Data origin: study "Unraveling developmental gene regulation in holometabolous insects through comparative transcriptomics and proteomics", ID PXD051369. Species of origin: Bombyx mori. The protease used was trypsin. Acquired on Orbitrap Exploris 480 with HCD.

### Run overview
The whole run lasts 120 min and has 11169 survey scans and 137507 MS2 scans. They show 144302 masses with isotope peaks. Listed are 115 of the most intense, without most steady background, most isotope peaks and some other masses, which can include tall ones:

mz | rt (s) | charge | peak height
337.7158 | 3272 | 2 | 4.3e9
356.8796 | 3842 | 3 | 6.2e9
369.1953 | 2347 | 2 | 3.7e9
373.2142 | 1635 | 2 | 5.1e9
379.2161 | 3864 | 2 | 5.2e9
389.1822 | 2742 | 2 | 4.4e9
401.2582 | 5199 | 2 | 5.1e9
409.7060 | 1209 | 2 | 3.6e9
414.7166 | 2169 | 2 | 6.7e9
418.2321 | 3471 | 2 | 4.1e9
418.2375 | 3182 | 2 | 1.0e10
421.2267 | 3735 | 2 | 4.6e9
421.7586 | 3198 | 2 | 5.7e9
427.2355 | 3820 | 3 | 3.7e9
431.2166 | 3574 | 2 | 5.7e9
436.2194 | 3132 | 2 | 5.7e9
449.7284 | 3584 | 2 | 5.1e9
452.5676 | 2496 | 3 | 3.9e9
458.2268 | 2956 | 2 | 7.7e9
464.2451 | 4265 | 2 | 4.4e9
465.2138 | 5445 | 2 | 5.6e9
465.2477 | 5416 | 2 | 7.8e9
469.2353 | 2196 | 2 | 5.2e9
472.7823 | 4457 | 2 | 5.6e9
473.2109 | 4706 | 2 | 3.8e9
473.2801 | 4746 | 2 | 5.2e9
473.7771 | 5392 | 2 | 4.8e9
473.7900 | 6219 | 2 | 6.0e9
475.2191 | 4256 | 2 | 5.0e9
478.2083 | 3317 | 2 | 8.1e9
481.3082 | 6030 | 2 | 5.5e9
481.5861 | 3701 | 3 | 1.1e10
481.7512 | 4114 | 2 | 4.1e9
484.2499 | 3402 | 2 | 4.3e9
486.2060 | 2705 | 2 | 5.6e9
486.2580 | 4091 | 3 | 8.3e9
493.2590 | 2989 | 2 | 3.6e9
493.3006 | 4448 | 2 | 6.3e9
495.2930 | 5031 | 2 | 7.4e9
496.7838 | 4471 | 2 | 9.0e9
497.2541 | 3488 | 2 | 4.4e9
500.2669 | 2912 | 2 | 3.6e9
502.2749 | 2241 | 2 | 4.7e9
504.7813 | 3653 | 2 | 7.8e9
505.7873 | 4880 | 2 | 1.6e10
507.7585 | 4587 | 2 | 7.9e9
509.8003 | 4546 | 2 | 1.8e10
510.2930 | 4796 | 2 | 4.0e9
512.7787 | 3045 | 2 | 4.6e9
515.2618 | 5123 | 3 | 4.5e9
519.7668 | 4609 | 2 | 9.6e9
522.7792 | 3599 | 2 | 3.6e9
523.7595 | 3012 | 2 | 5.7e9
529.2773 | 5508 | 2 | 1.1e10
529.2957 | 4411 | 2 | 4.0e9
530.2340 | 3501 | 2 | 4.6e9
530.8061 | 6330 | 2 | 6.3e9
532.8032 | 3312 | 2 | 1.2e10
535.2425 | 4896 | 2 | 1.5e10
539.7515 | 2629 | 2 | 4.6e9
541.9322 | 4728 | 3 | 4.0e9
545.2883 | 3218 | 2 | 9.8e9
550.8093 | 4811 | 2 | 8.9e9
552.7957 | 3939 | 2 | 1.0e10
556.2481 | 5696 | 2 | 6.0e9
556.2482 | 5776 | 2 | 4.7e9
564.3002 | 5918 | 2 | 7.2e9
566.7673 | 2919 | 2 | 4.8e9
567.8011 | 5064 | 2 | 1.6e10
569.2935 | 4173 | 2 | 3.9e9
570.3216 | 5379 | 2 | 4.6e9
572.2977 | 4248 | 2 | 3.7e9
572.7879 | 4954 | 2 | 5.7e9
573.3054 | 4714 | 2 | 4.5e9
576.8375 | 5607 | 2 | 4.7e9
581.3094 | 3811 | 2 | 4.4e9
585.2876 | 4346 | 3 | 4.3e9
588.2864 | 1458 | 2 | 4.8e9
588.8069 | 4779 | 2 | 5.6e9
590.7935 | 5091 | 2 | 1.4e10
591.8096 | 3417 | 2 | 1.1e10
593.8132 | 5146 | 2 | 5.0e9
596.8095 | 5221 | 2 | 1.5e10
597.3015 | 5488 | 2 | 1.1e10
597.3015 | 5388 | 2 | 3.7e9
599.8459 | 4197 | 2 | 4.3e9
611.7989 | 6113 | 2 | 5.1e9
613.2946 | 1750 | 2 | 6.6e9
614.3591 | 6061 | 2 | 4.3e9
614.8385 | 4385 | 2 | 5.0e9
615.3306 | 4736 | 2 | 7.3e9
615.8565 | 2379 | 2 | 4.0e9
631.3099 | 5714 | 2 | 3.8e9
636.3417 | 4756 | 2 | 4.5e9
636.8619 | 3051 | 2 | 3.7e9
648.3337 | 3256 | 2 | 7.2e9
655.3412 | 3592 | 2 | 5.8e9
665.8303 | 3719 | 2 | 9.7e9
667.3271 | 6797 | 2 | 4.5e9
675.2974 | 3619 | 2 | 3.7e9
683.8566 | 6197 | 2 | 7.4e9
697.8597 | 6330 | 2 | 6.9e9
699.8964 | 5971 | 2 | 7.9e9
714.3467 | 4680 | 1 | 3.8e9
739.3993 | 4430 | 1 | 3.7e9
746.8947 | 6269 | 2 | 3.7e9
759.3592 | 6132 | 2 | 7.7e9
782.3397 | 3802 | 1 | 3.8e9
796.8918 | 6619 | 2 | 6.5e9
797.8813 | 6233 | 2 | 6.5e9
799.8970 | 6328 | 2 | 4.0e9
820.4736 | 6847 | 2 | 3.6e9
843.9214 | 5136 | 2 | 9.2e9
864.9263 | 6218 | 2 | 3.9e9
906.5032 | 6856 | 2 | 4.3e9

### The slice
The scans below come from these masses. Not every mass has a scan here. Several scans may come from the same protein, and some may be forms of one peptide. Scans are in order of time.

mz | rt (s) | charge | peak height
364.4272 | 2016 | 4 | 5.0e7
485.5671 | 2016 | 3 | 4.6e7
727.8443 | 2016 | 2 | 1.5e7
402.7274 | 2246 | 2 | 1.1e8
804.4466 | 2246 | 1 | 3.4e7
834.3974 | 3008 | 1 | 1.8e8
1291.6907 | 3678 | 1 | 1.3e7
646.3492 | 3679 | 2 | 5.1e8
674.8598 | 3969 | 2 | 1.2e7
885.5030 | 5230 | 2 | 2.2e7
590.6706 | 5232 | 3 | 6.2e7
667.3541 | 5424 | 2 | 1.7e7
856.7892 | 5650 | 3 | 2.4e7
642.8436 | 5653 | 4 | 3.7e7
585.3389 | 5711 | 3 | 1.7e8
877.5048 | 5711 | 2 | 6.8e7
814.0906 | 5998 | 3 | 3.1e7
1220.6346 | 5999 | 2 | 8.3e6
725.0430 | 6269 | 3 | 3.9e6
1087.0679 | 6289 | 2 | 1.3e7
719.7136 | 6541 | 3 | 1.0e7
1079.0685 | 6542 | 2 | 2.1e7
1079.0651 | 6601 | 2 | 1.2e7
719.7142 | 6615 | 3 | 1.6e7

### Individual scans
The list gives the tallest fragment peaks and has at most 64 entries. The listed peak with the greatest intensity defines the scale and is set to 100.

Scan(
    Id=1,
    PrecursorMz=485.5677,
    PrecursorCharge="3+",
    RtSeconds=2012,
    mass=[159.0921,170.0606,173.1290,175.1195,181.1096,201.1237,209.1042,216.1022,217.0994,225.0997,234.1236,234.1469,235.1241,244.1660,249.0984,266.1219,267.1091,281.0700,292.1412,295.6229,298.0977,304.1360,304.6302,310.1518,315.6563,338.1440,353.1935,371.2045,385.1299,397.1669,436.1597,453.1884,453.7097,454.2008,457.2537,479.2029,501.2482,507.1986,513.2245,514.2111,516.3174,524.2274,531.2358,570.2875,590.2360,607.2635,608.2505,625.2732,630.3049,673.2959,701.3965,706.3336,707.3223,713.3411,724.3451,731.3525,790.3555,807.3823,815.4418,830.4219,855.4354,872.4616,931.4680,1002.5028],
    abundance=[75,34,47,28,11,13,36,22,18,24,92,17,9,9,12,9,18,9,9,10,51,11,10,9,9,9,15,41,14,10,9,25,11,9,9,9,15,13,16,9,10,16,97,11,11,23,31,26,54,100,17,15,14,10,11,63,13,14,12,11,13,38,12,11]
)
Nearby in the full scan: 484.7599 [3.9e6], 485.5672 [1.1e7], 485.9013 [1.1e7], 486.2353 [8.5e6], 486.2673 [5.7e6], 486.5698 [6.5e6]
Assignment: WEHATVTVC[Carbamidomethyl]HSK
Certainty: 99%
Ions assigned:
234.1469 → y2
371.2045 → y3
531.2358 → y4
266.1219 → y4++
630.3049 → y5
315.6563 → y5++
731.3525 → y6
830.4219 → y7
931.4680 → y8
1002.5028 → y9
570.2875 → y10++
453.1884 → b3
524.2274 → b4
625.2732 → b5
724.3451 → b6
353.1935 → y3-H2O
513.2245 → y4-H2O
514.2111 → y4-NH3
713.3411 → y6-H2O
607.2635 → b5-H2O
304.1360 → b5-H2O++
706.3336 → b6-H2O
807.3823 → b7-H2O
173.1290 → internal TV-CO
181.1096 → internal HA-CO
201.1237 → internal TV
209.1042 → internal HA
225.0997 → internal HS
249.0984 → internal EH-H2O
267.1091 → internal EH
292.1412 → internal HAT-H2O
298.0977 → internal C[Carbamidomethyl]H
310.1518 → internal HAT
338.1440 → internal EHA
385.1299 → internal C[Carbamidomethyl]HS
397.1669 → internal VC[Carbamidomethyl]H
159.0921 → W immonium

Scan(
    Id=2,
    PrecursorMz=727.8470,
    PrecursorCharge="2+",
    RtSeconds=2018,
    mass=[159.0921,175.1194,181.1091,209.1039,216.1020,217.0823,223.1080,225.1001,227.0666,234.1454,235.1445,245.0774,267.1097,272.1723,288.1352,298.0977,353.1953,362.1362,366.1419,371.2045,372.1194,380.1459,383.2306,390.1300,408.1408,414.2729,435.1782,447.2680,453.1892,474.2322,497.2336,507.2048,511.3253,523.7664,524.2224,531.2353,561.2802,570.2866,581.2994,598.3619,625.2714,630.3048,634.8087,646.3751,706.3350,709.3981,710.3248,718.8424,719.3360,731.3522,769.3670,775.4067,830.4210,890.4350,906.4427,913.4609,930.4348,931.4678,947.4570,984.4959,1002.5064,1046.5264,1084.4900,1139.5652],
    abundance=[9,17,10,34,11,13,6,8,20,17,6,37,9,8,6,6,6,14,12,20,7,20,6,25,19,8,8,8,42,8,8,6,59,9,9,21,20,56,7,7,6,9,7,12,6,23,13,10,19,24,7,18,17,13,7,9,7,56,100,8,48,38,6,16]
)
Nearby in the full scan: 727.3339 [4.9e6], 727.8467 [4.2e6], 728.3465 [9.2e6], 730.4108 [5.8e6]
The same neutral mass as scan 1, at another charge and at about the same time. Shared peaks include that scan's y3, y4, y5, y6, y7, y8, y9 and y10++.
Assignment: WEHATVTVC[Carbamidomethyl]HSK
Certainty: 99%
Ions assigned:
234.1454 → y2
371.2045 → y3
531.2353 → y4
630.3048 → y5
731.3522 → y6
830.4210 → y7
931.4678 → y8
1002.5064 → y9
1139.5652 → y10
570.2866 → y10++
634.8087 → y11++
453.1892 → b3
524.2224 → b4
625.2714 → b5
1084.4900 → b9
353.1953 → y3-H2O
913.4609 → y8-H2O
984.4959 → y9-H2O
561.2802 → y10-H2O++
435.1782 → b3-H2O
706.3350 → b6-H2O
906.4427 → b8-H2O
288.1352 → a2
718.8424 → p-H2O++
719.3360 → p-NH3++
181.1091 → internal HA-CO
209.1039 → internal HA
225.1001 → internal HS
267.1097 → internal EH
298.0977 → internal C[Carbamidomethyl]H
159.0921 → W immonium

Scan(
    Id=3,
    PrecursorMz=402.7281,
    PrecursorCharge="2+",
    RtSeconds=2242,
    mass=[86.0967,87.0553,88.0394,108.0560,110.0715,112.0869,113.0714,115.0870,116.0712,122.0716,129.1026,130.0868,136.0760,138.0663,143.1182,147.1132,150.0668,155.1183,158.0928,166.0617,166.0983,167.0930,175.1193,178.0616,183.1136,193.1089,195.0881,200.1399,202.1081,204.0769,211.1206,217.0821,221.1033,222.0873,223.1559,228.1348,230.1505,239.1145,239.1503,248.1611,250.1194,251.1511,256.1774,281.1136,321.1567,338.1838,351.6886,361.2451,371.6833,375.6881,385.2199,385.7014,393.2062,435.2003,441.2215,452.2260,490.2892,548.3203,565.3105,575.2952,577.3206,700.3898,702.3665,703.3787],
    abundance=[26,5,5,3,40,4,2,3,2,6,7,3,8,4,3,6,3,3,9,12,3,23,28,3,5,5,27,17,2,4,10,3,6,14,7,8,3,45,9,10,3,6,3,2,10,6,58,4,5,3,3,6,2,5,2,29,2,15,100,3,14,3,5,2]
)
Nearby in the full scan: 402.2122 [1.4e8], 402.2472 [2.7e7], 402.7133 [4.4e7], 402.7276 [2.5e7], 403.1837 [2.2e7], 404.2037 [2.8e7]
Assignment: NLSEITK
Certainty: 85%
Ions assigned:
147.1132 → y1
248.1611 → y2
361.2451 → y3
490.2892 → y4
577.3206 → y5
228.1348 → b2
129.1026 → y1-H2O
130.0868 → y1-NH3
230.1505 → y2-H2O
87.0553 → a1
200.1399 → a2
86.0967 → L/I immonium

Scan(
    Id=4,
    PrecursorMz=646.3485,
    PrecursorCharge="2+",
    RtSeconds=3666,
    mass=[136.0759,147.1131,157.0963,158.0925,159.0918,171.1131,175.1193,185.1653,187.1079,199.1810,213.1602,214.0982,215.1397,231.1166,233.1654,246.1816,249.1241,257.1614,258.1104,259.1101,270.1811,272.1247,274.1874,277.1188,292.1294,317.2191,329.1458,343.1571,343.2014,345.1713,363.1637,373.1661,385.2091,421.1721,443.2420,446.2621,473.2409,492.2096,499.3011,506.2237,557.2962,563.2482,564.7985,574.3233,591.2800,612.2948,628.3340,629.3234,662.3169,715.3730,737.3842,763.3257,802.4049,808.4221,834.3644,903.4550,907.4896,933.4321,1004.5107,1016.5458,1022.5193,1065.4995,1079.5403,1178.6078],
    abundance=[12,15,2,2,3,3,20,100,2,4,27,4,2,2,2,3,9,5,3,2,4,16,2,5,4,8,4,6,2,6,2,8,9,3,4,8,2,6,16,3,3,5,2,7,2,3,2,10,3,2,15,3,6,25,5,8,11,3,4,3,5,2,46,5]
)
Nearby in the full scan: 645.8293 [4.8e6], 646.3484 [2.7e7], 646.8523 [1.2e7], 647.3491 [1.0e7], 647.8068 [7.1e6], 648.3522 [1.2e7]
Assignment: LVGDVAYQEAVK
Certainty: 99%
Ions assigned:
147.1131 → y1
246.1816 → y2
317.2191 → y3
446.2621 → y4
574.3233 → y5
737.3842 → y6
808.4221 → y7
907.4896 → y8
1022.5193 → y9
1079.5403 → y10
1178.6078 → y11
213.1602 → b2
270.1811 → b3
385.2091 → b4
557.2962 → y5-NH3
1004.5107 → y9-H2O
185.1653 → a2
157.0963 → internal VG
171.1131 → internal VA
258.1104 → internal QE
272.1247 → internal VGD
292.1294 → internal YQ
329.1458 → internal QEA
421.1721 → internal YQE
492.2096 → internal AYQE
136.0759 → Y immonium

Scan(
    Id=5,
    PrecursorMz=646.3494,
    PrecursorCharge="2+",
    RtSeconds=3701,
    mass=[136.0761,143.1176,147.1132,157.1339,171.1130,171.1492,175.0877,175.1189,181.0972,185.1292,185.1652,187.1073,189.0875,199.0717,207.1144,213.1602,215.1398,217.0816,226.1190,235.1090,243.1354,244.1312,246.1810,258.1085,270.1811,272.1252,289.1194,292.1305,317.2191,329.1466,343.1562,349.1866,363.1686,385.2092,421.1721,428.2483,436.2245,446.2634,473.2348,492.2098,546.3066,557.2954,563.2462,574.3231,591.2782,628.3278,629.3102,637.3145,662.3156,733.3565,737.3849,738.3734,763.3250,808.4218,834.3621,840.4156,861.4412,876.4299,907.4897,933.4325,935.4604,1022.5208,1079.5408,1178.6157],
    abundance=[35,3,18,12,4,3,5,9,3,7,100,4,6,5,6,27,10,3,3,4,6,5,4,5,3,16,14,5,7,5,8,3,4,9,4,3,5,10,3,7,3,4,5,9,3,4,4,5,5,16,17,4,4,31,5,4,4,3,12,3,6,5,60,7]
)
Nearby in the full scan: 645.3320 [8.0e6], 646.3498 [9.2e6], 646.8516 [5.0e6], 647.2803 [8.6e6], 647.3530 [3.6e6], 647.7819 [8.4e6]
Same precursor as scan 4. The peaks in common include scan 4's y4, y5, y6, y7, y8, y9, y10 and y11.
Assignment: LVGDVAYQEAVK
Certainty: 99%
Ions assigned:
147.1132 → y1
246.1810 → y2
317.2191 → y3
446.2634 → y4
574.3231 → y5
737.3849 → y6
808.4218 → y7
907.4897 → y8
1022.5208 → y9
1079.5408 → y10
1178.6157 → y11
213.1602 → b2
270.1811 → b3
385.2092 → b4
428.2483 → y4-H2O
557.2954 → y5-NH3
185.1652 → a2
143.1176 → internal VA-CO
171.1130 → internal VA
207.1144 → internal AY-CO
235.1090 → internal AY
258.1085 → internal QE
272.1252 → internal VGD
292.1305 → internal YQ
329.1466 → internal QEA
363.1686 → internal AYQ
421.1721 → internal YQE
492.2098 → internal AYQE
136.0761 → Y immonium

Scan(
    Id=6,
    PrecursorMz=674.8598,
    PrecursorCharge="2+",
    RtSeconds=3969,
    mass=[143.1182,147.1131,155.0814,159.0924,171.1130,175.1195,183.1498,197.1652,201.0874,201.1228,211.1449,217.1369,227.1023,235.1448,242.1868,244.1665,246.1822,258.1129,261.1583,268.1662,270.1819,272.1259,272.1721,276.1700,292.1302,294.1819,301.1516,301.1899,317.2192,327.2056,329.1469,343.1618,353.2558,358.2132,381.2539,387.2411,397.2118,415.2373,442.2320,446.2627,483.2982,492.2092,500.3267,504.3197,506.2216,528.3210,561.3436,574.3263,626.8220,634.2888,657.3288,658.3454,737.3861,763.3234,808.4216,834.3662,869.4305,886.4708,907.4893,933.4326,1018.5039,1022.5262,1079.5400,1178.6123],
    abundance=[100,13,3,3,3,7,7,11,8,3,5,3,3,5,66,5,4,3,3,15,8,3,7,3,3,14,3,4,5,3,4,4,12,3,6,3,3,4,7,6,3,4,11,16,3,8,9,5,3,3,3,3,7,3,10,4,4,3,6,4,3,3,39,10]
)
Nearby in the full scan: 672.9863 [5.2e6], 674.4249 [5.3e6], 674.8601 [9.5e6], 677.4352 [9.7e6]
Relative to scan 5, the neutral mass is about 57.02 Da heavier. Recurring here: that scan's y4, y5, y6, y7, y8, y9, y10 and y11. Moved by the same mass: that scan's b2 to 270.1819, b3 to 327.2056, b4 to 442.2320.
Assignment: [Carbamidomethyl]-LVGDVAYQEAVK
Certainty: 90%
Ions assigned:
147.1131 → y1
246.1822 → y2
317.2192 → y3
446.2627 → y4
574.3263 → y5
737.3861 → y6
808.4216 → y7
907.4893 → y8
1022.5262 → y9
1079.5400 → y10
1178.6123 → y11
171.1130 → b1
270.1819 → b2
327.2056 → b3
442.2320 → b4
143.1182 → a1
242.1868 → a2
201.0874 → internal EA
272.1259 → internal VGD
292.1302 → internal YQ
329.1469 → internal QEA
343.1618 → internal GDVA
492.2092 → internal AYQE

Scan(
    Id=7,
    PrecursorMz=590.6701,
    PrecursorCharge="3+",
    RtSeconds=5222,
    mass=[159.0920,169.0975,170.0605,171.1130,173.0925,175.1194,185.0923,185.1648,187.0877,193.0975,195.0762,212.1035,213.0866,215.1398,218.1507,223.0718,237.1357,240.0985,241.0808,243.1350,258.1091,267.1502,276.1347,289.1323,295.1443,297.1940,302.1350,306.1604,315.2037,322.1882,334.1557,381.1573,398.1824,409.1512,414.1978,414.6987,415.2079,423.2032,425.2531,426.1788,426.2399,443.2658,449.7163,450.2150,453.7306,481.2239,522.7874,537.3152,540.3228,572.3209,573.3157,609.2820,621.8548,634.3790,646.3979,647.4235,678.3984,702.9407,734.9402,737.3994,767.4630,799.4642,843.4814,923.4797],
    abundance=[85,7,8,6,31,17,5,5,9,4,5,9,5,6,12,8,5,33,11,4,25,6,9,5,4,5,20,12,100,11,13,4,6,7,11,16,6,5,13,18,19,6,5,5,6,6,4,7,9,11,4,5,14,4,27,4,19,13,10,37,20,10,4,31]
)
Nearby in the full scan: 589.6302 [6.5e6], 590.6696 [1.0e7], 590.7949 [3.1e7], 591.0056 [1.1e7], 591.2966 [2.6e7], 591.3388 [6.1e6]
Assignment: TAEILVVAIGRPEM[Oxidation]VR
Certainty: 90%
Ions assigned:
175.1194 → y1
522.7874 → y9++
572.3209 → y10++
621.8548 → y11++
678.3984 → y12++
734.9402 → y13++
799.4642 → y14++
173.0925 → b2
302.1350 → b3
540.3228 → y10-CH4SO++
646.3979 → y12-CH4SO++
702.9407 → y13-CH4SO++
767.4630 → y14-CH4SO++
Apparently also in the isolation window: EQWFFQPAK (2+, m/z 590.79): y2 218.1507, b2 258.1091, y3 315.2037, y4 443.2658, y6 737.3994, y7 923.4797

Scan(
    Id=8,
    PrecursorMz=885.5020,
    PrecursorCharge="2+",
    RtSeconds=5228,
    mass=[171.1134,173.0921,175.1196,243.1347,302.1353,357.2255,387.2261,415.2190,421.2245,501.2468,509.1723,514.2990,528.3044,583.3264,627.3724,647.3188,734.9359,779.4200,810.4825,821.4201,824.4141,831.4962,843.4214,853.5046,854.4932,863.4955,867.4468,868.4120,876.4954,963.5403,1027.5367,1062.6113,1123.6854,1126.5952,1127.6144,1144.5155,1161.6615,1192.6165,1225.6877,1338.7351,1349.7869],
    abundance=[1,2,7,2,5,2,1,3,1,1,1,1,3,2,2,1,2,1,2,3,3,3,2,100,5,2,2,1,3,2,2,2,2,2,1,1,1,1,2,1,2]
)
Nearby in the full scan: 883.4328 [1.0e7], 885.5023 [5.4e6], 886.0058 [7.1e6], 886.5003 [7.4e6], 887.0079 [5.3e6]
Same neutral mass as scan 7, in a different charge state and at about the same time. Shared peaks include that scan's b2, b3, y1 and y13++.
Assignment: TAEILVVAIGRPEM[Oxidation]VR
Certainty: 99%
Ions assigned:
175.1196 → y1
421.2245 → y3
647.3188 → y5
734.9359 → y13++
173.0921 → b2
302.1353 → b3
415.2190 → b4
528.3044 → b5
627.3724 → b6
1123.6854 → b11
1349.7869 → b13
357.2255 → y3-CH4SO
843.4214 → y7-NH3
1027.5367 → y9-NH3
387.2261 → a4
853.5046 → p-CH4SO++
876.4954 → p-H2O++

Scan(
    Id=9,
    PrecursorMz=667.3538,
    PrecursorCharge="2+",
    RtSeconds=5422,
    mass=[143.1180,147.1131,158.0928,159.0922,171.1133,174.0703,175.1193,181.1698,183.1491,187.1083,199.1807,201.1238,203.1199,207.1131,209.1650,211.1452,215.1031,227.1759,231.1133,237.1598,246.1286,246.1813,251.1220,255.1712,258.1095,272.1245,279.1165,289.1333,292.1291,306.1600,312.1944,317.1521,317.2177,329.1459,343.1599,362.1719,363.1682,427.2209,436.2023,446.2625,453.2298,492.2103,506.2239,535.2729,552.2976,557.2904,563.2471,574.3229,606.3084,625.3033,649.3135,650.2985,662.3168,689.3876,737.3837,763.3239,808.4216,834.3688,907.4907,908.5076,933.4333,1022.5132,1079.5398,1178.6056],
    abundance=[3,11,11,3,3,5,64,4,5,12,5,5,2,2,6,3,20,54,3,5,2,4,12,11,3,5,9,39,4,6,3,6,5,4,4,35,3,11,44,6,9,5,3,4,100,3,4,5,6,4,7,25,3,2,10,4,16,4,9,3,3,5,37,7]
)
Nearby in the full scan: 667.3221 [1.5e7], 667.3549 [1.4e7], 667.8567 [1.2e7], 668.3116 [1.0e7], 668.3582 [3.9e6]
Compared with scan 6, the neutral mass is about 15.01 Da lighter. The peaks in common include scan 6's y4, y5, y6, y7, y8, y9, y10 and y11. Shifted by that mass: scan 6's b2 to 255.1712, b3 to 312.1944, b4 to 427.2209.
Assignment: [Acetyl]-LVGDVAYQEAVK
Certainty: 85%
Ions assigned:
147.1131 → y1
246.1813 → y2
317.2177 → y3
446.2625 → y4
574.3229 → y5
737.3837 → y6
808.4216 → y7
907.4907 → y8
1022.5132 → y9
1079.5398 → y10
1178.6056 → y11
255.1712 → b2
312.1944 → b3
427.2209 → b4
557.2904 → y5-NH3
237.1598 → b2-H2O
227.1759 → a2
272.1245 → internal VGD
329.1459 → internal QEA
343.1599 → internal GDVA
363.1682 → internal AYQ
492.2103 → internal AYQE

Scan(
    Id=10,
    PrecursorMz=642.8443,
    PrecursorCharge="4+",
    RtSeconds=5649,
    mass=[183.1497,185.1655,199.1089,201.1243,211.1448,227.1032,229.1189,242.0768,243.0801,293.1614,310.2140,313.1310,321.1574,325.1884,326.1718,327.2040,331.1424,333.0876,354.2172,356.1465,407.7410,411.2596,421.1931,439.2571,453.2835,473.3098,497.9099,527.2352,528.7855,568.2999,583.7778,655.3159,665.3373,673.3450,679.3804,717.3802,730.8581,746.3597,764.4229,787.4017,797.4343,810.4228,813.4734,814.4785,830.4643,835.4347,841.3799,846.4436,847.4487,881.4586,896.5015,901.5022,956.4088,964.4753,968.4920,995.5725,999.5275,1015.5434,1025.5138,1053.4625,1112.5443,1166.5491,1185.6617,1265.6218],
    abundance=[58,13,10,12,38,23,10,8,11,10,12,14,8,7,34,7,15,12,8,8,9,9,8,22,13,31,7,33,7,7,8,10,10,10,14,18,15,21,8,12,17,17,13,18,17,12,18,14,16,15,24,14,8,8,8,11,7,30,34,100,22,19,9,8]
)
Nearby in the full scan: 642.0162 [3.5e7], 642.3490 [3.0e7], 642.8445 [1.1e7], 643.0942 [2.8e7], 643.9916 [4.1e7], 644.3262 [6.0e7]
Assignment: GSWIKPGAVVIDC[Carbamidomethyl]GINAIEDPTKK
Certainty: 99%
Ions assigned:
473.3098 → y4
717.3802 → y6
830.4643 → y7
901.5022 → y8
1015.5434 → y9
1185.6617 → y11
673.3450 → y12++
730.8581 → y13++
787.4017 → y14++
331.1424 → b3
797.4343 → b8
896.5015 → b9
995.5725 → b10
313.1310 → b3-H2O
325.1884 → internal PGAV
327.2040 → internal PTK
333.0876 → internal DC[Carbamidomethyl]G
354.2172 → internal KPGA

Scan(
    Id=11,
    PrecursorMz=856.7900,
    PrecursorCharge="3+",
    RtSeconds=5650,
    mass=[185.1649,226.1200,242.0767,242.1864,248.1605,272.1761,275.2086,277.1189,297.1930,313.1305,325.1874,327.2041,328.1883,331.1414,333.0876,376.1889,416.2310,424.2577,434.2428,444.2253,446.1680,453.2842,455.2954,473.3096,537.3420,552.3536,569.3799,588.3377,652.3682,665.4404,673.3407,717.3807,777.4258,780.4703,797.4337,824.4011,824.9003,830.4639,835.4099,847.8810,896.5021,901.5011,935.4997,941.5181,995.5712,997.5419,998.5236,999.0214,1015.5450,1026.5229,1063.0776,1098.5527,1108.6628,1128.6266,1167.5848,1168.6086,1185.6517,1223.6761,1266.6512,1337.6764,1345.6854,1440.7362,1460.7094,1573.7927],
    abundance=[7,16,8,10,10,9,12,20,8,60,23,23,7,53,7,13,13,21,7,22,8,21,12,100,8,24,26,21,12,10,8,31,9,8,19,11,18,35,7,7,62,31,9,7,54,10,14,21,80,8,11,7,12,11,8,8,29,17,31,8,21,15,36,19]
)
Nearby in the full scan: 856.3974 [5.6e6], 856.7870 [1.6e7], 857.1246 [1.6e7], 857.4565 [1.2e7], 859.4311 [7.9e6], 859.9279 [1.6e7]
Same neutral mass as scan 10, in a different charge state and at about the same time. The peaks in common include scan 10's b10, y4, y6, y7, y8, y9, y11 and y12++.
Assignment: GSWIKPGAVVIDC[Carbamidomethyl]GINAIEDPTKK
Certainty: 99%
Ions assigned:
275.2086 → y2
473.3096 → y4
588.3377 → y5
717.3807 → y6
830.4639 → y7
901.5011 → y8
1015.5450 → y9
1128.6266 → y10
1185.6517 → y11
1345.6854 → y12
673.3407 → y12++
1460.7094 → y13
1573.7927 → y14
999.0214 → y19++
1063.0776 → y20++
331.1414 → b3
444.2253 → b4
797.4337 → b8
896.5021 → b9
995.5712 → b10
1108.6628 → b11
1223.6761 → b12
1440.7362 → b14
455.2954 → y4-H2O
997.5419 → y9-H2O
998.5236 → y9-NH3
313.1305 → b3-H2O
416.2310 → a4
226.1200 → internal PGA
242.1864 → internal IK
325.1874 → internal PGAV
327.2041 → internal PTK
328.1883 → internal VID
333.0876 → internal DC[Carbamidomethyl]G
424.2577 → internal PGAVV
537.3420 → internal PGAVVI

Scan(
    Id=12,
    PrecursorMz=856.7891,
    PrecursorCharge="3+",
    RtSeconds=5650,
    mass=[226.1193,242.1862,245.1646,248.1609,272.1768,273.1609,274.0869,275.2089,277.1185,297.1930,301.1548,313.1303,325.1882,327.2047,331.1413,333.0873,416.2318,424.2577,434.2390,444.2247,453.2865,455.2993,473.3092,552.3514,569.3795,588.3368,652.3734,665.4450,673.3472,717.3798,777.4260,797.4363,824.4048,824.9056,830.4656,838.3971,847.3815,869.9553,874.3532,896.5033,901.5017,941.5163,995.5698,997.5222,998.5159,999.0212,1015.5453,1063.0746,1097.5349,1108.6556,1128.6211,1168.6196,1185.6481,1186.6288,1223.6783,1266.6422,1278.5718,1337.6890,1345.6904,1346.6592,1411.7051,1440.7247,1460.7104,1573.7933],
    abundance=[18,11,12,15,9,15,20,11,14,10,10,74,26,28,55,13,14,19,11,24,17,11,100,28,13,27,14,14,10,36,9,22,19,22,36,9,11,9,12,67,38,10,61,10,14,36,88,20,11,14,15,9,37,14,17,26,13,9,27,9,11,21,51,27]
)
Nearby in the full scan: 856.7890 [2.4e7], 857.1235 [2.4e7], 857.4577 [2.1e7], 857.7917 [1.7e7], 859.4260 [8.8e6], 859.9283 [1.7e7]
Same neutral mass as scan 10, in a different charge state and at about the same time. The peaks in common include scan 10's b10, y4, y6, y7, y8, y9, y11 and y12++.
Assignment: GSWIKPGAVVIDC[Carbamidomethyl]GINAIEDPTKK
Certainty: 99%
Ions assigned:
275.2089 → y2
473.3092 → y4
588.3368 → y5
717.3798 → y6
830.4656 → y7
901.5017 → y8
1015.5453 → y9
1128.6211 → y10
1185.6481 → y11
1345.6904 → y12
673.3472 → y12++
1460.7104 → y13
1573.7933 → y14
999.0212 → y19++
1063.0746 → y20++
331.1413 → b3
444.2247 → b4
797.4363 → b8
896.5033 → b9
995.5698 → b10
1108.6556 → b11
1223.6783 → b12
1440.7247 → b14
869.9553 → b17++
455.2993 → y4-H2O
998.5159 → y9-NH3
1168.6196 → y11-NH3
313.1303 → b3-H2O
416.2318 → a4
226.1193 → internal PGA
242.1862 → internal IK
325.1882 → internal PGAV
327.2047 → internal PTK
333.0873 → internal DC[Carbamidomethyl]G
424.2577 → internal PGAVV

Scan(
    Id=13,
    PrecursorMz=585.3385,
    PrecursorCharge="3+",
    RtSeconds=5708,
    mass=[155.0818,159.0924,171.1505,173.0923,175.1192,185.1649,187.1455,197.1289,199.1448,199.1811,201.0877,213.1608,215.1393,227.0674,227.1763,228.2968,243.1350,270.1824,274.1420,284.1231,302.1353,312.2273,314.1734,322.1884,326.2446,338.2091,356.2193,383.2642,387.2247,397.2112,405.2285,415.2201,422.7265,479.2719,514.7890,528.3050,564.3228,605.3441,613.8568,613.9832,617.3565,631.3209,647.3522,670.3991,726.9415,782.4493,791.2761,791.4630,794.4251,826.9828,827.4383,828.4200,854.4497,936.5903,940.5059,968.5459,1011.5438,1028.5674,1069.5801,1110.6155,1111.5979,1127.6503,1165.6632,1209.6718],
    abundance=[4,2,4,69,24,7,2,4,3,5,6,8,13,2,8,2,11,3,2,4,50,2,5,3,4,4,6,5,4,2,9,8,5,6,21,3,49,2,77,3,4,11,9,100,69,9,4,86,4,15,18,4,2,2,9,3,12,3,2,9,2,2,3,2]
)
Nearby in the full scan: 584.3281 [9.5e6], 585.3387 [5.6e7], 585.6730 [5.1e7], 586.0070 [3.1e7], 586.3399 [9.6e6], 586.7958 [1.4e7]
Against scan 7, the neutral mass is about 15.99 Da lighter. Recurring here: that scan's b2, b3 and y1. Shifted by that mass, divided by the ion's charge: scan 7's y9++ to 514.7890, y10++ to 564.3228, y11++ to 613.8568, y12++ to 670.3991, y13++ to 726.9415.
Assignment: TAEILVVAIGRPEMVR
Certainty: 99%
Ions assigned:
175.1192 → y1
405.2285 → y3
631.3209 → y5
422.7265 → y7++
479.2719 → y8++
1028.5674 → y9
514.7890 → y9++
564.3228 → y10++
613.8568 → y11++
670.3991 → y12++
726.9415 → y13++
791.4630 → y14++
826.9828 → y15++
173.0923 → b2
302.1353 → b3
415.2201 → b4
528.3050 → b5
940.5059 → y8-NH3
1011.5438 → y9-NH3
1110.6155 → y10-NH3
1209.6718 → y11-NH3
605.3441 → y11-NH3++
155.0818 → b2-H2O
284.1231 → b3-H2O
397.2112 → b4-H2O
274.1420 → a3
387.2247 → a4
171.1505 → internal VV-CO
185.1649 → internal LV-CO
199.1448 → internal VV
199.1811 → internal IL-CO
201.0877 → internal AE
213.1608 → internal LV
215.1393 → internal EI-CO
227.1763 → internal IL
243.1350 → internal EI
270.1824 → internal VVA
312.2273 → internal LVV
314.1734 → internal AEI
326.2446 → internal ILV
338.2091 → internal EIL-H2O
356.2193 → internal EIL
383.2642 → internal LVVA

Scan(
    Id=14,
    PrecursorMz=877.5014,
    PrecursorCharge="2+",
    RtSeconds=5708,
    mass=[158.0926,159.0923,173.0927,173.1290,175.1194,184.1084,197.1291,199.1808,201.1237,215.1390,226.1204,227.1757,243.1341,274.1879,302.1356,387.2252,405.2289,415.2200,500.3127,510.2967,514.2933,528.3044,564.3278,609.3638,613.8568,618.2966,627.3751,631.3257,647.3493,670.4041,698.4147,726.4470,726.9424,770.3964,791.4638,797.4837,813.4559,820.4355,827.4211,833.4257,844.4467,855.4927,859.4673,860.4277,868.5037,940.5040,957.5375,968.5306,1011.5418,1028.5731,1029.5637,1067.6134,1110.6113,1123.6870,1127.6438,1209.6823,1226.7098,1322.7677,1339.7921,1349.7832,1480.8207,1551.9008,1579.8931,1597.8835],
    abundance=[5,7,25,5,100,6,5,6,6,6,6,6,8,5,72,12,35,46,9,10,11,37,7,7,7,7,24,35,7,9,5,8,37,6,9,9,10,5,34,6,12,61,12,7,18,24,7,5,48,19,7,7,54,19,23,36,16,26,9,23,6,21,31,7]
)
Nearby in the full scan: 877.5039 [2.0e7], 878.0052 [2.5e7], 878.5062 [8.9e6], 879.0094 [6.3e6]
The same neutral mass as scan 13, in a different charge state and at about the same time. The peaks in common include scan 13's y3, y5, y9, y10++, y11++, y12++, y13++ and y14++.
Assignment: TAEILVVAIGRPEMVR
Certainty: 99%
Ions assigned:
175.1194 → y1
274.1879 → y2
405.2289 → y3
631.3257 → y5
844.4467 → y7
957.5375 → y8
1028.5731 → y9
1127.6438 → y10
564.3278 → y10++
1226.7098 → y11
613.8568 → y11++
1339.7921 → y12
670.4041 → y12++
726.9424 → y13++
791.4638 → y14++
173.0927 → b2
302.1356 → b3
415.2200 → b4
528.3044 → b5
627.3751 → b6
726.4470 → b7
797.4837 → b8
1123.6870 → b11
1349.7832 → b13
1480.8207 → b14
1579.8931 → b15
158.0926 → y1-NH3
770.3964 → y6-NH3
827.4211 → y7-NH3
940.5040 → y8-NH3
1011.5418 → y9-NH3
1110.6113 → y10-NH3
1209.6823 → y11-NH3
1322.7677 → y12-NH3
510.2967 → b5-H2O
609.3638 → b6-H2O
387.2252 → a4
500.3127 → a5
1551.9008 → a15
868.5037 → p-H2O++
199.1808 → internal IL-CO
215.1390 → internal EI-CO
227.1757 → internal IL
243.1341 → internal EI

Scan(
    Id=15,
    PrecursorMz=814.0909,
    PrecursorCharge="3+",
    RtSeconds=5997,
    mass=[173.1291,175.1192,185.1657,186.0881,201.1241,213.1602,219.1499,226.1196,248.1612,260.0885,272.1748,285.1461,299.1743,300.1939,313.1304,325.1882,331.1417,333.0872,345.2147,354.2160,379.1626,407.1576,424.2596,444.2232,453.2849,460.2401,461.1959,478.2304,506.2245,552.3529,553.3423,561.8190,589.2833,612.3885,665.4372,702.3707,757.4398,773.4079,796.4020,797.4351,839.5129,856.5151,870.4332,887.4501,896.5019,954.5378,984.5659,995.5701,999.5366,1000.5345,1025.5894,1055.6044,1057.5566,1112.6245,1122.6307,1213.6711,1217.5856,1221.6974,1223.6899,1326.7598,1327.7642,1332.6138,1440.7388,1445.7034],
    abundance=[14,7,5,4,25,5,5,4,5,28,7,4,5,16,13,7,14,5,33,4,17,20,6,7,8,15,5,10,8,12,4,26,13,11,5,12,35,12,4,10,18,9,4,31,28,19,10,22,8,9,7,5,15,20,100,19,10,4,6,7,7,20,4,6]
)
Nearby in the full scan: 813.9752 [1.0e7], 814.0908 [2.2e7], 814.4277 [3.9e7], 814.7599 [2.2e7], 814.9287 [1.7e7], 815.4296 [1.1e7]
Against scan 12, the neutral mass is about 128.09 Da lighter. The peaks in common include that scan's b3, b4, b8, b9, b10, b12 and b14. Shifted by that mass: that scan's y4 to 345.2147 (y3 here), y5 to 460.2401 (y4 here), y6 to 589.2833 (y5 here), y7 to 702.3707 (y6 here), y8 to 773.4079 (y7 here).
Assignment: GSWIKPGAVVIDC[Carbamidomethyl]GINAIEDPTK
Certainty: 99%
Ions assigned:
248.1612 → y2
345.2147 → y3
460.2401 → y4
589.2833 → y5
702.3707 → y6
773.4079 → y7
887.4501 → y8
1000.5345 → y9
1057.5566 → y10
1217.5856 → y11
1332.6138 → y12
1445.7034 → y13
331.1417 → b3
444.2232 → b4
797.4351 → b8
896.5019 → b9
995.5701 → b10
1223.6899 → b12
1440.7388 → b14
313.1304 → b3-H2O
226.1196 → internal PGA
299.1743 → internal INA
325.1882 → internal PGAV
333.0872 → internal DC[Carbamidomethyl]G
354.2160 → internal KPGA
424.2596 → internal PGAVV
Apparently also in the isolation window: TVVLTGAQVPIFQPR (2+, m/z 813.47): y1 175.1192, b2 201.1241, y2 272.1748, b3 300.1939, y6 757.4398, y8 984.5659, y9 1055.6044, y10 1112.6245, y11 1213.6711, y12 1326.7598

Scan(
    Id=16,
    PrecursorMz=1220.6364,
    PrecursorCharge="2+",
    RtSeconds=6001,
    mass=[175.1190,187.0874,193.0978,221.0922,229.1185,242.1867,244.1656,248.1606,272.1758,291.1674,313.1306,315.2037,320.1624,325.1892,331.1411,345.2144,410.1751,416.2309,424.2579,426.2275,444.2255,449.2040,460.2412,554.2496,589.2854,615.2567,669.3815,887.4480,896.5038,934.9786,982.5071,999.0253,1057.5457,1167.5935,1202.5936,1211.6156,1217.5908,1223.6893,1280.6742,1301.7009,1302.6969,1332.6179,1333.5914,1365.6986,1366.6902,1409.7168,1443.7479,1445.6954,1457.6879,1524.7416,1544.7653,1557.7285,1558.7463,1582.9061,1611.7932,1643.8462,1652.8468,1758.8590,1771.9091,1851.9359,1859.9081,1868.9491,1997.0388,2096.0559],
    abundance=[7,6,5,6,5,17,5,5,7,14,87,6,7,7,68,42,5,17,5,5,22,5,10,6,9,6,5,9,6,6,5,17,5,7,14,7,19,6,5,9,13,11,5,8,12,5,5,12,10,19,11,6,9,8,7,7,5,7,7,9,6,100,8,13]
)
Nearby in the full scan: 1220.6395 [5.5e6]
Same neutral mass as scan 15, in a different charge state and at about the same time. Recurring here: scan 15's y3, y4, y5, y8, y10, y11, y12 and y13.
Assignment: GSWIKPGAVVIDC[Carbamidomethyl]GINAIEDPTK
Certainty: 99%
Ions assigned:
248.1606 → y2
345.2144 → y3
460.2412 → y4
589.2854 → y5
887.4480 → y8
1057.5457 → y10
1217.5908 → y11
1332.6179 → y12
1445.6954 → y13
1544.7653 → y14
1643.8462 → y15
1771.9091 → y17
1868.9491 → y18
934.9786 → y18++
1997.0388 → y19
999.0253 → y19++
331.1411 → b3
444.2255 → b4
669.3815 → b6
896.5038 → b9
1223.6893 → b12
2096.0559 → b20
1851.9359 → y18-NH3
313.1306 → b3-H2O
1365.6986 → b13-H2O
1366.6902 → b13-NH3
416.2309 → a4
1211.6156 → p-H2O++
229.1185 → internal ID
242.1867 → internal IK
325.1892 → internal PGAV
424.2579 → internal PGAVV

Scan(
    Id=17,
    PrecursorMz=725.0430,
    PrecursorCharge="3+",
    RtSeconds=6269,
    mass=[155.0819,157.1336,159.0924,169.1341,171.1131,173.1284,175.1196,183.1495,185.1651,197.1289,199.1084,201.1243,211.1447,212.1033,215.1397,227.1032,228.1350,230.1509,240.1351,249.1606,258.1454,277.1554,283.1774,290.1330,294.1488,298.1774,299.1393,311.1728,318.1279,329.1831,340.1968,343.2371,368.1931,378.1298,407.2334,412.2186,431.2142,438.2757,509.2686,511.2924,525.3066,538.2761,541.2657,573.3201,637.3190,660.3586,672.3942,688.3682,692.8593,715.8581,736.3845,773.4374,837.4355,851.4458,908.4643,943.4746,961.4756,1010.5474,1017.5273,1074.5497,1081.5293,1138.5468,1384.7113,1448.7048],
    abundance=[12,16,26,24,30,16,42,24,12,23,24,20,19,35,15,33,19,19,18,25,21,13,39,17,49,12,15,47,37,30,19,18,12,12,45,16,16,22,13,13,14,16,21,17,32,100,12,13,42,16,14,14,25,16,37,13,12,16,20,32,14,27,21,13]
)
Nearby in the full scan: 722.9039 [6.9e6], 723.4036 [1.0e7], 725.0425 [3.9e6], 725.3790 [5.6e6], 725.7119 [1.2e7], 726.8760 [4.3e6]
Assignment: VASAVTPVPGGVGPM[Oxidation]TVAM[Oxidation]LMR
Certainty: 65%
Alternatives: VASAVTPVPGGVGPM[Oxidation]TVAMLM[Oxidation]R [25%]
Ions assigned under the best match:
175.1196 → y1
637.3190 → y5
736.3845 → y6
837.4355 → y7
1081.5293 → y9
541.2657 → y9++
1138.5468 → y10
1448.7048 → y14
171.1131 → b2
258.1454 → b3
329.1831 → b4
573.3201 → y5-CH4SO
773.4374 → y7-CH4SO
1017.5273 → y9-CH4SO
509.2686 → y9-CH4SO++
1074.5497 → y10-CH4SO
1384.7113 → y14-CH4SO
715.8581 → y14-H2O++
240.1351 → b3-H2O
311.1728 → b4-H2O
511.2924 → b6-H2O
230.1509 → a3
212.1033 → internal PGG
298.1774 → internal VTP
368.1931 → internal PGGVG

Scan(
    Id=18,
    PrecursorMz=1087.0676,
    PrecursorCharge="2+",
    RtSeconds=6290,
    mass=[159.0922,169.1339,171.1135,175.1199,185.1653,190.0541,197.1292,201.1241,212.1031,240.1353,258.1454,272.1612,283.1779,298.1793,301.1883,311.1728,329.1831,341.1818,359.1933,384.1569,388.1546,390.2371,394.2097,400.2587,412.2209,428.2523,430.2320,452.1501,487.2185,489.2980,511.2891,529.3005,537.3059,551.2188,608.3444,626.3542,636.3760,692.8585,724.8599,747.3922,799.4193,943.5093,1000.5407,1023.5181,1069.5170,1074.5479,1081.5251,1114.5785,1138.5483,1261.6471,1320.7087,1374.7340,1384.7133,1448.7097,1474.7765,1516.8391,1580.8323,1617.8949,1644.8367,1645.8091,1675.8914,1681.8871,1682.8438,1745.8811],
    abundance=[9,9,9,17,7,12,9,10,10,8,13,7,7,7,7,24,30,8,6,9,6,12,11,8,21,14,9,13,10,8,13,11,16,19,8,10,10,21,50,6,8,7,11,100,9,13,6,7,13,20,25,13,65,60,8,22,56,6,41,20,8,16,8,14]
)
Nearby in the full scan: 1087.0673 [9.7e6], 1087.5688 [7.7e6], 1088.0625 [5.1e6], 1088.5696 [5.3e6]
Assignment: VASAVTPVPGGVGPM[Oxidation]TVAM[Oxidation]LMR
Certainty: 40%
Alternatives: VASAVTPVPGGVGPMTVAM[Oxidation]LM[Oxidation]R [25%]; VASAVTPVPGGVGPM[Oxidation]TVAMLM[Oxidation]R [25%]
Ions assigned under the best match:
175.1199 → y1
1081.5251 → y9
1138.5483 → y10
1448.7097 → y14
724.8599 → y14++
1644.8367 → y16
1745.8811 → y17
171.1135 → b2
258.1454 → b3
329.1831 → b4
428.2523 → b5
529.3005 → b6
626.3542 → b7
1074.5479 → y10-CH4SO
1384.7133 → y14-CH4SO
692.8585 → y14-CH4SO++
1580.8323 → y16-CH4SO
1681.8871 → y17-CH4SO
240.1353 → b3-H2O
311.1728 → b4-H2O
511.2891 → b6-H2O
608.3444 → b7-H2O
301.1883 → a4
400.2587 → a5
212.1031 → internal PGG
272.1612 → internal AVT
298.1793 → internal VTP
359.1933 → internal SAVT

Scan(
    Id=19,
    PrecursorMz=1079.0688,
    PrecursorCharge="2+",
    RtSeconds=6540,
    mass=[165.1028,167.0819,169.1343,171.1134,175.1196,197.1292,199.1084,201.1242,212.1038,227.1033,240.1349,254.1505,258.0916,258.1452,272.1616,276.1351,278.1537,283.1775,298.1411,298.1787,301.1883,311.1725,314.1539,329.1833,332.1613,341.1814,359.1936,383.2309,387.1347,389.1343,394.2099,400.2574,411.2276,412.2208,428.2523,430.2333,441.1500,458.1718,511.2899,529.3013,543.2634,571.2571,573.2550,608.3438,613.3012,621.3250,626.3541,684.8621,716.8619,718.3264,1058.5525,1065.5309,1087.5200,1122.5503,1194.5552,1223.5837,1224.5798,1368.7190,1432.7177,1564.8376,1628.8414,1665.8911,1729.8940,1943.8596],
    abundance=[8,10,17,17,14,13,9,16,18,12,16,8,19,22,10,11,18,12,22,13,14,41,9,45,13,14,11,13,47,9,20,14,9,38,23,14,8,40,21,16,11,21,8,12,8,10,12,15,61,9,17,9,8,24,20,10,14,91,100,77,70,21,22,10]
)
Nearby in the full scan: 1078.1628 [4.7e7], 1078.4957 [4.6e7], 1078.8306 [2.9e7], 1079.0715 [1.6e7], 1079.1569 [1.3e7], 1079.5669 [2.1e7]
Assignment: VASAVTPVPGGVGPMTVAM[Oxidation]LMR
Certainty: 50%
Alternatives: VASAVTPVPGGVGPMTVAMLM[Oxidation]R [30%]; VASAVTPVPGGVGPM[Oxidation]TVAMLMR [10%]
Ions assigned under the best match:
175.1196 → y1
1065.5309 → y9
1122.5503 → y10
1432.7177 → y14
716.8619 → y14++
1628.8414 → y16
1729.8940 → y17
171.1134 → b2
258.1452 → b3
329.1833 → b4
428.2523 → b5
529.3013 → b6
626.3541 → b7
1058.5525 → y10-CH4SO
1368.7190 → y14-CH4SO
684.8621 → y14-CH4SO++
1564.8376 → y16-CH4SO
1665.8911 → y17-CH4SO
240.1349 → b3-H2O
311.1725 → b4-H2O
511.2899 → b6-H2O
608.3438 → b7-H2O
301.1883 → a4
400.2574 → a5
212.1038 → internal PGG
254.1505 → internal VPG
272.1616 → internal AVT
298.1787 → internal VTP
359.1936 → internal SAVT
Apparently also in the isolation window: C[Carbamidomethyl]PEALFQPSFLGMEAC[Carbamidomethyl]GIHETTYNSIMK (3+, m/z 1077.83): b2 258.0916, y2 278.1537, b3 387.1347, b4 458.1718, b5 571.2571, b6 718.3264, y10 1223.5837

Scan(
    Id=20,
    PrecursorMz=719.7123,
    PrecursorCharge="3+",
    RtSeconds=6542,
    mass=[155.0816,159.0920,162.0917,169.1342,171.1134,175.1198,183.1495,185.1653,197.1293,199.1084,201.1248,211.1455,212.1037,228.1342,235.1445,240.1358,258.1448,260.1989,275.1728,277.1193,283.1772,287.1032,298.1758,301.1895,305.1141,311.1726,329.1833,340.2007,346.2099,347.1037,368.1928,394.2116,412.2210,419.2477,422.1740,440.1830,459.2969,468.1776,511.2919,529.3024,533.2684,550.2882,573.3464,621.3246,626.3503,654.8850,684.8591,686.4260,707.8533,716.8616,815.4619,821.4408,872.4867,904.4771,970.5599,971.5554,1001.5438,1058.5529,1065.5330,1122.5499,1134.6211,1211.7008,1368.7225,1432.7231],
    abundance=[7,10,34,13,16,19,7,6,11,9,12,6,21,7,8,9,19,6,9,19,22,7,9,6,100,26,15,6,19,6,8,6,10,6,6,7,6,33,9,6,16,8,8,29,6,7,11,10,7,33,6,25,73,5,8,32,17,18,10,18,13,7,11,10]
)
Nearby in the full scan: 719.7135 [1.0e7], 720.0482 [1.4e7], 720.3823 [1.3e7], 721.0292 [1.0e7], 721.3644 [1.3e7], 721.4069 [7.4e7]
Assignment: VASAVTPVPGGVGPM[Oxidation]TVAMLMR
Certainty: 99%
Ions assigned:
175.1198 → y1
419.2477 → y3
550.2882 → y4
621.3246 → y5
821.4408 → y7
1065.5330 → y9
533.2684 → y9++
1122.5499 → y10
1432.7231 → y14
716.8616 → y14++
171.1134 → b2
258.1448 → b3
329.1833 → b4
529.3024 → b6
626.3503 → b7
904.4771 → y8-CH4SO
1058.5529 → y10-CH4SO
1368.7225 → y14-CH4SO
684.8591 → y14-CH4SO++
707.8533 → y14-H2O++
240.1358 → b3-H2O
311.1726 → b4-H2O
511.2919 → b6-H2O
301.1895 → a4
212.1037 → internal PGG
298.1758 → internal VTP
368.1928 → internal PGGVG

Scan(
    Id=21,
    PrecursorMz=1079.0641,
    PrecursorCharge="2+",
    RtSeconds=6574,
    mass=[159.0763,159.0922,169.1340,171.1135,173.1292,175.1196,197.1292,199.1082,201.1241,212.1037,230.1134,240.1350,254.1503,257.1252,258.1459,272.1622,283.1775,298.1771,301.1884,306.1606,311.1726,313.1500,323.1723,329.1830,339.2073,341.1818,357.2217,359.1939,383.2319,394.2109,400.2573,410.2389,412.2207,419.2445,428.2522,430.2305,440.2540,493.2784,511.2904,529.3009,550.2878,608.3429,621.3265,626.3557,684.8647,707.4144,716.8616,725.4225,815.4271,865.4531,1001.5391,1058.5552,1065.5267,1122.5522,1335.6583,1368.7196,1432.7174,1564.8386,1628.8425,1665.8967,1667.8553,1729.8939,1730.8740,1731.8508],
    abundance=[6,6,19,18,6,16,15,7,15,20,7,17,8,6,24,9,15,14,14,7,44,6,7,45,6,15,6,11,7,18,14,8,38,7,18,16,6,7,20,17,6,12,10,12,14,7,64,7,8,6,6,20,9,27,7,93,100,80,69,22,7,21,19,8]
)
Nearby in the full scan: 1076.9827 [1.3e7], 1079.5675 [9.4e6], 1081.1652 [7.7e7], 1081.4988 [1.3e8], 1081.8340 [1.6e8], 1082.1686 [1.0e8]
Same neutral mass as scan 20, at another charge. Recurring here: scan 20's y1, y3, y4, y5, y9, y10, y14 and y14++.
Assignment: VASAVTPVPGGVGPM[Oxidation]TVAMLMR
Certainty: 90%
Alternatives: VASAVTPVPGGVGPMTVAM[Oxidation]LMR [10%]
Ions assigned under the best match:
175.1196 → y1
306.1606 → y2
419.2445 → y3
550.2878 → y4
621.3265 → y5
1065.5267 → y9
1122.5522 → y10
1335.6583 → y13
1432.7174 → y14
716.8616 → y14++
1628.8425 → y16
1729.8939 → y17
865.4531 → y17++
171.1135 → b2
258.1459 → b3
329.1830 → b4
428.2522 → b5
529.3009 → b6
626.3557 → b7
725.4225 → b8
1058.5552 → y10-CH4SO
1368.7196 → y14-CH4SO
684.8647 → y14-CH4SO++
1564.8386 → y16-CH4SO
1665.8967 → y17-CH4SO
240.1350 → b3-H2O
311.1726 → b4-H2O
410.2389 → b5-H2O
511.2904 → b6-H2O
608.3429 → b7-H2O
707.4144 → b8-H2O
301.1884 → a4
400.2573 → a5
159.0763 → internal AS
169.1340 → internal PV-CO
173.1292 → internal VT-CO
197.1292 → internal PV
199.1082 → internal TP
201.1241 → internal VT
212.1037 → internal PGG
230.1134 → internal ASA
254.1503 → internal VPG
272.1622 → internal AVT
298.1771 → internal VTP
359.1939 → internal SAVT

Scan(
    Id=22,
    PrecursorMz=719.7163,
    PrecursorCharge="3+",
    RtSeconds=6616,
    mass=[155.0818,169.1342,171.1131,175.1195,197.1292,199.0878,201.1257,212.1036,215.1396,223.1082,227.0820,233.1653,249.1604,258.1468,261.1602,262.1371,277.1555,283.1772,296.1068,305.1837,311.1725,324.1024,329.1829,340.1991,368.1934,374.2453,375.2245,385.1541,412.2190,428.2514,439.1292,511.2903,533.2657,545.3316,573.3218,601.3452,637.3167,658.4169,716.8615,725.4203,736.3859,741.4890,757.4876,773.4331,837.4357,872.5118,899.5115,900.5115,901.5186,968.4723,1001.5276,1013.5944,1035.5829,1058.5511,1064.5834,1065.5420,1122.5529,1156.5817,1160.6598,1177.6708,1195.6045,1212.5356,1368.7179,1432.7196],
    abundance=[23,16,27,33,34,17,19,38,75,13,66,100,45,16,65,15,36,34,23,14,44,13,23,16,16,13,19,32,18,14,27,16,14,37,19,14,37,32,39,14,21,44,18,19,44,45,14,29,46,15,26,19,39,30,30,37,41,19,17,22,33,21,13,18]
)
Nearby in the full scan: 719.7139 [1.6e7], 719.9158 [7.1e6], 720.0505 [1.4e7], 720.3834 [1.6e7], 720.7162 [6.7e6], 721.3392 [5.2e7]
Same precursor as scan 20. A modification may sit on another residue here, which would move the fragments between the two sites. Shared peaks include that scan's b2, b3, b4, y1, y9++, y10, y14 and y14++.
Assignment: VASAVTPVPGGVGPMTVAM[Oxidation]LMR
Certainty: 55%
Alternatives: VASAVTPVPGGVGPMTVAMLM[Oxidation]R [40%]
Ions assigned under the best match:
175.1195 → y1
637.3167 → y5
736.3859 → y6
837.4357 → y7
968.4723 → y8
533.2657 → y9++
1122.5529 → y10
1432.7196 → y14
716.8615 → y14++
171.1131 → b2
258.1468 → b3
329.1829 → b4
428.2514 → b5
725.4203 → b8
1035.5829 → b12
573.3218 → y5-CH4SO
773.4331 → y7-CH4SO
1001.5276 → y9-CH4SO
1058.5511 → y10-CH4SO
1368.7179 → y14-CH4SO
311.1725 → b4-H2O
511.2903 → b6-H2O
212.1036 → internal PGG
368.1934 → internal PGGVG
Apparently also in the isolation window: EIC[Carbamidomethyl]YDVLGLLDK (2+, m/z 719.37): y3 375.2245, y5 545.3316, y6 658.4169, y7 757.4876, y8 872.5118, y10 1195.6045

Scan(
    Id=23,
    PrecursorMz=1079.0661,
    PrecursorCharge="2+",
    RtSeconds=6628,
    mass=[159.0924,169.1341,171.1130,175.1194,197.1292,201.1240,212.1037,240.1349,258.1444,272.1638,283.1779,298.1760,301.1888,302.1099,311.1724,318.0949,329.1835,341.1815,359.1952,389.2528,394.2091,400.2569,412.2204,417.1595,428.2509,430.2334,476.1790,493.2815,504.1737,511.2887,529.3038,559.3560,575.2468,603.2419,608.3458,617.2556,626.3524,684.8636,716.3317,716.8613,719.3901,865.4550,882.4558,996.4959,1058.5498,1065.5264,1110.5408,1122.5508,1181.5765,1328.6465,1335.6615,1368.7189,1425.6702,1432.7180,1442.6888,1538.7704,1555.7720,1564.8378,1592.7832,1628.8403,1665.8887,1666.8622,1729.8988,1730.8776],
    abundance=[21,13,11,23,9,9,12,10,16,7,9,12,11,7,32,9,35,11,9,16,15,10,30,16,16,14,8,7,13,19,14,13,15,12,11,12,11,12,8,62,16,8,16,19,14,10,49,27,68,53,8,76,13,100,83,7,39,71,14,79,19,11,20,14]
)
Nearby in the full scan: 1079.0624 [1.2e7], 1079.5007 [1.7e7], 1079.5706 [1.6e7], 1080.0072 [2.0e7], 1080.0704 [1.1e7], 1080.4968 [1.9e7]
Assignment: VASAVTPVPGGVGPMTVAM[Oxidation]LMR
Certainty: 40%
Alternatives: VASAVTPVPGGVGPM[Oxidation]TVAMLMR [35%]; VASAVTPVPGGVGPMTVAMLM[Oxidation]R [25%]
Ions assigned under the best match:
175.1194 → y1
1065.5264 → y9
1122.5508 → y10
1335.6615 → y13
1432.7180 → y14
716.8613 → y14++
1628.8403 → y16
1729.8988 → y17
865.4550 → y17++
171.1130 → b2
258.1444 → b3
329.1835 → b4
428.2509 → b5
529.3038 → b6
626.3524 → b7
1058.5498 → y10-CH4SO
1368.7189 → y14-CH4SO
684.8636 → y14-CH4SO++
1564.8378 → y16-CH4SO
1665.8887 → y17-CH4SO
240.1349 → b3-H2O
311.1724 → b4-H2O
511.2887 → b6-H2O
608.3458 → b7-H2O
301.1888 → a4
400.2569 → a5
212.1037 → internal PGG
272.1638 → internal AVT
298.1760 → internal VTP
359.1952 → internal SAVT

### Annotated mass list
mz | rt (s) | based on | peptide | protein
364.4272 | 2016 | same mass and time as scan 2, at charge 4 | WEHATVTVC[Carbamidomethyl]HSK | C-1-tetrahydrofolate synthase, cytoplasmic (A0A8R1WIE0)
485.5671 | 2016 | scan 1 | WEHATVTVC[Carbamidomethyl]HSK | C-1-tetrahydrofolate synthase, cytoplasmic (A0A8R1WIE0)
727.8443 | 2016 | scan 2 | WEHATVTVC[Carbamidomethyl]HSK | C-1-tetrahydrofolate synthase, cytoplasmic (A0A8R1WIE0)
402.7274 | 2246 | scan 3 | NLSEITK | C-1-tetrahydrofolate synthase, cytoplasmic (A0A8R1WIE0)
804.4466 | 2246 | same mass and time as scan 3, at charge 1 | NLSEITK | C-1-tetrahydrofolate synthase, cytoplasmic (A0A8R1WIE0)
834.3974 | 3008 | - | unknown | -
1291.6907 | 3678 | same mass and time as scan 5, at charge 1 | LVGDVAYQEAVK | C-1-tetrahydrofolate synthase, cytoplasmic (A0A8R1WIE0)
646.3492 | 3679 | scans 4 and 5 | LVGDVAYQEAVK | C-1-tetrahydrofolate synthase, cytoplasmic (A0A8R1WIE0)
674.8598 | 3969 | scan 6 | [Carbamidomethyl]-LVGDVAYQEAVK | C-1-tetrahydrofolate synthase, cytoplasmic (A0A8R1WIE0)
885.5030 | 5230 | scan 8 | TAEILVVAIGRPEM[Oxidation]VR | C-1-tetrahydrofolate synthase, cytoplasmic (A0A8R1WIE0)
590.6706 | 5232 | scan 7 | TAEILVVAIGRPEM[Oxidation]VR | C-1-tetrahydrofolate synthase, cytoplasmic (A0A8R1WIE0)
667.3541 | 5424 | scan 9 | [Acetyl]-LVGDVAYQEAVK | C-1-tetrahydrofolate synthase, cytoplasmic (A0A8R1WIE0)
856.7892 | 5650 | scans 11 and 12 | GSWIKPGAVVIDC[Carbamidomethyl]GINAIEDPTKK | C-1-tetrahydrofolate synthase, cytoplasmic (A0A8R1WIE0)
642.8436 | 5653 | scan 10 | GSWIKPGAVVIDC[Carbamidomethyl]GINAIEDPTKK | C-1-tetrahydrofolate synthase, cytoplasmic (A0A8R1WIE0)
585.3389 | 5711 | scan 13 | TAEILVVAIGRPEMVR | C-1-tetrahydrofolate synthase, cytoplasmic (A0A8R1WIE0)
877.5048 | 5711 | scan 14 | TAEILVVAIGRPEMVR | C-1-tetrahydrofolate synthase, cytoplasmic (A0A8R1WIE0)
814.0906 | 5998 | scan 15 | GSWIKPGAVVIDC[Carbamidomethyl]GINAIEDPTK | C-1-tetrahydrofolate synthase, cytoplasmic (A0A8R1WIE0)
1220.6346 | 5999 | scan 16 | GSWIKPGAVVIDC[Carbamidomethyl]GINAIEDPTK | C-1-tetrahydrofolate synthase, cytoplasmic (A0A8R1WIE0)
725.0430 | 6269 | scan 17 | VASAVTPVPGGVGPM[Oxidation]TVAM[Oxidation]LMR (site uncertain) | C-1-tetrahydrofolate synthase, cytoplasmic (A0A8R1WIE0)
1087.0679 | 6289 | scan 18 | VASAVTPVPGGVGPM[Oxidation]TVAM[Oxidation]LMR (site uncertain) | C-1-tetrahydrofolate synthase, cytoplasmic (A0A8R1WIE0)
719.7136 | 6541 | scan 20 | VASAVTPVPGGVGPM[Oxidation]TVAMLMR | C-1-tetrahydrofolate synthase, cytoplasmic (A0A8R1WIE0)
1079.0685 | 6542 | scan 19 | VASAVTPVPGGVGPMTVAM[Oxidation]LMR (site uncertain) | C-1-tetrahydrofolate synthase, cytoplasmic (A0A8R1WIE0)
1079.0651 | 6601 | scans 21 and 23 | VASAVTPVPGGVGPM[Oxidation]TVAMLMR (site uncertain) | C-1-tetrahydrofolate synthase, cytoplasmic (A0A8R1WIE0)
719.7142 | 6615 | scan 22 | VASAVTPVPGGVGPMTVAM[Oxidation]LMR (site uncertain) | C-1-tetrahydrofolate synthase, cytoplasmic (A0A8R1WIE0)

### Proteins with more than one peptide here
- Scans 1, 2, 3, 4, 5, 6, 7, 8, 9, 10, 11, 12, 13, 14, 15, 16, 17, 18, 19, 20, 21, 22 and 23: 7 peptides of C-1-tetrahydrofolate synthase, cytoplasmic (101743494, A0A8R1WIE0). These scans cover residues 185-196, 199-245 and 250-283 of its 933 residues.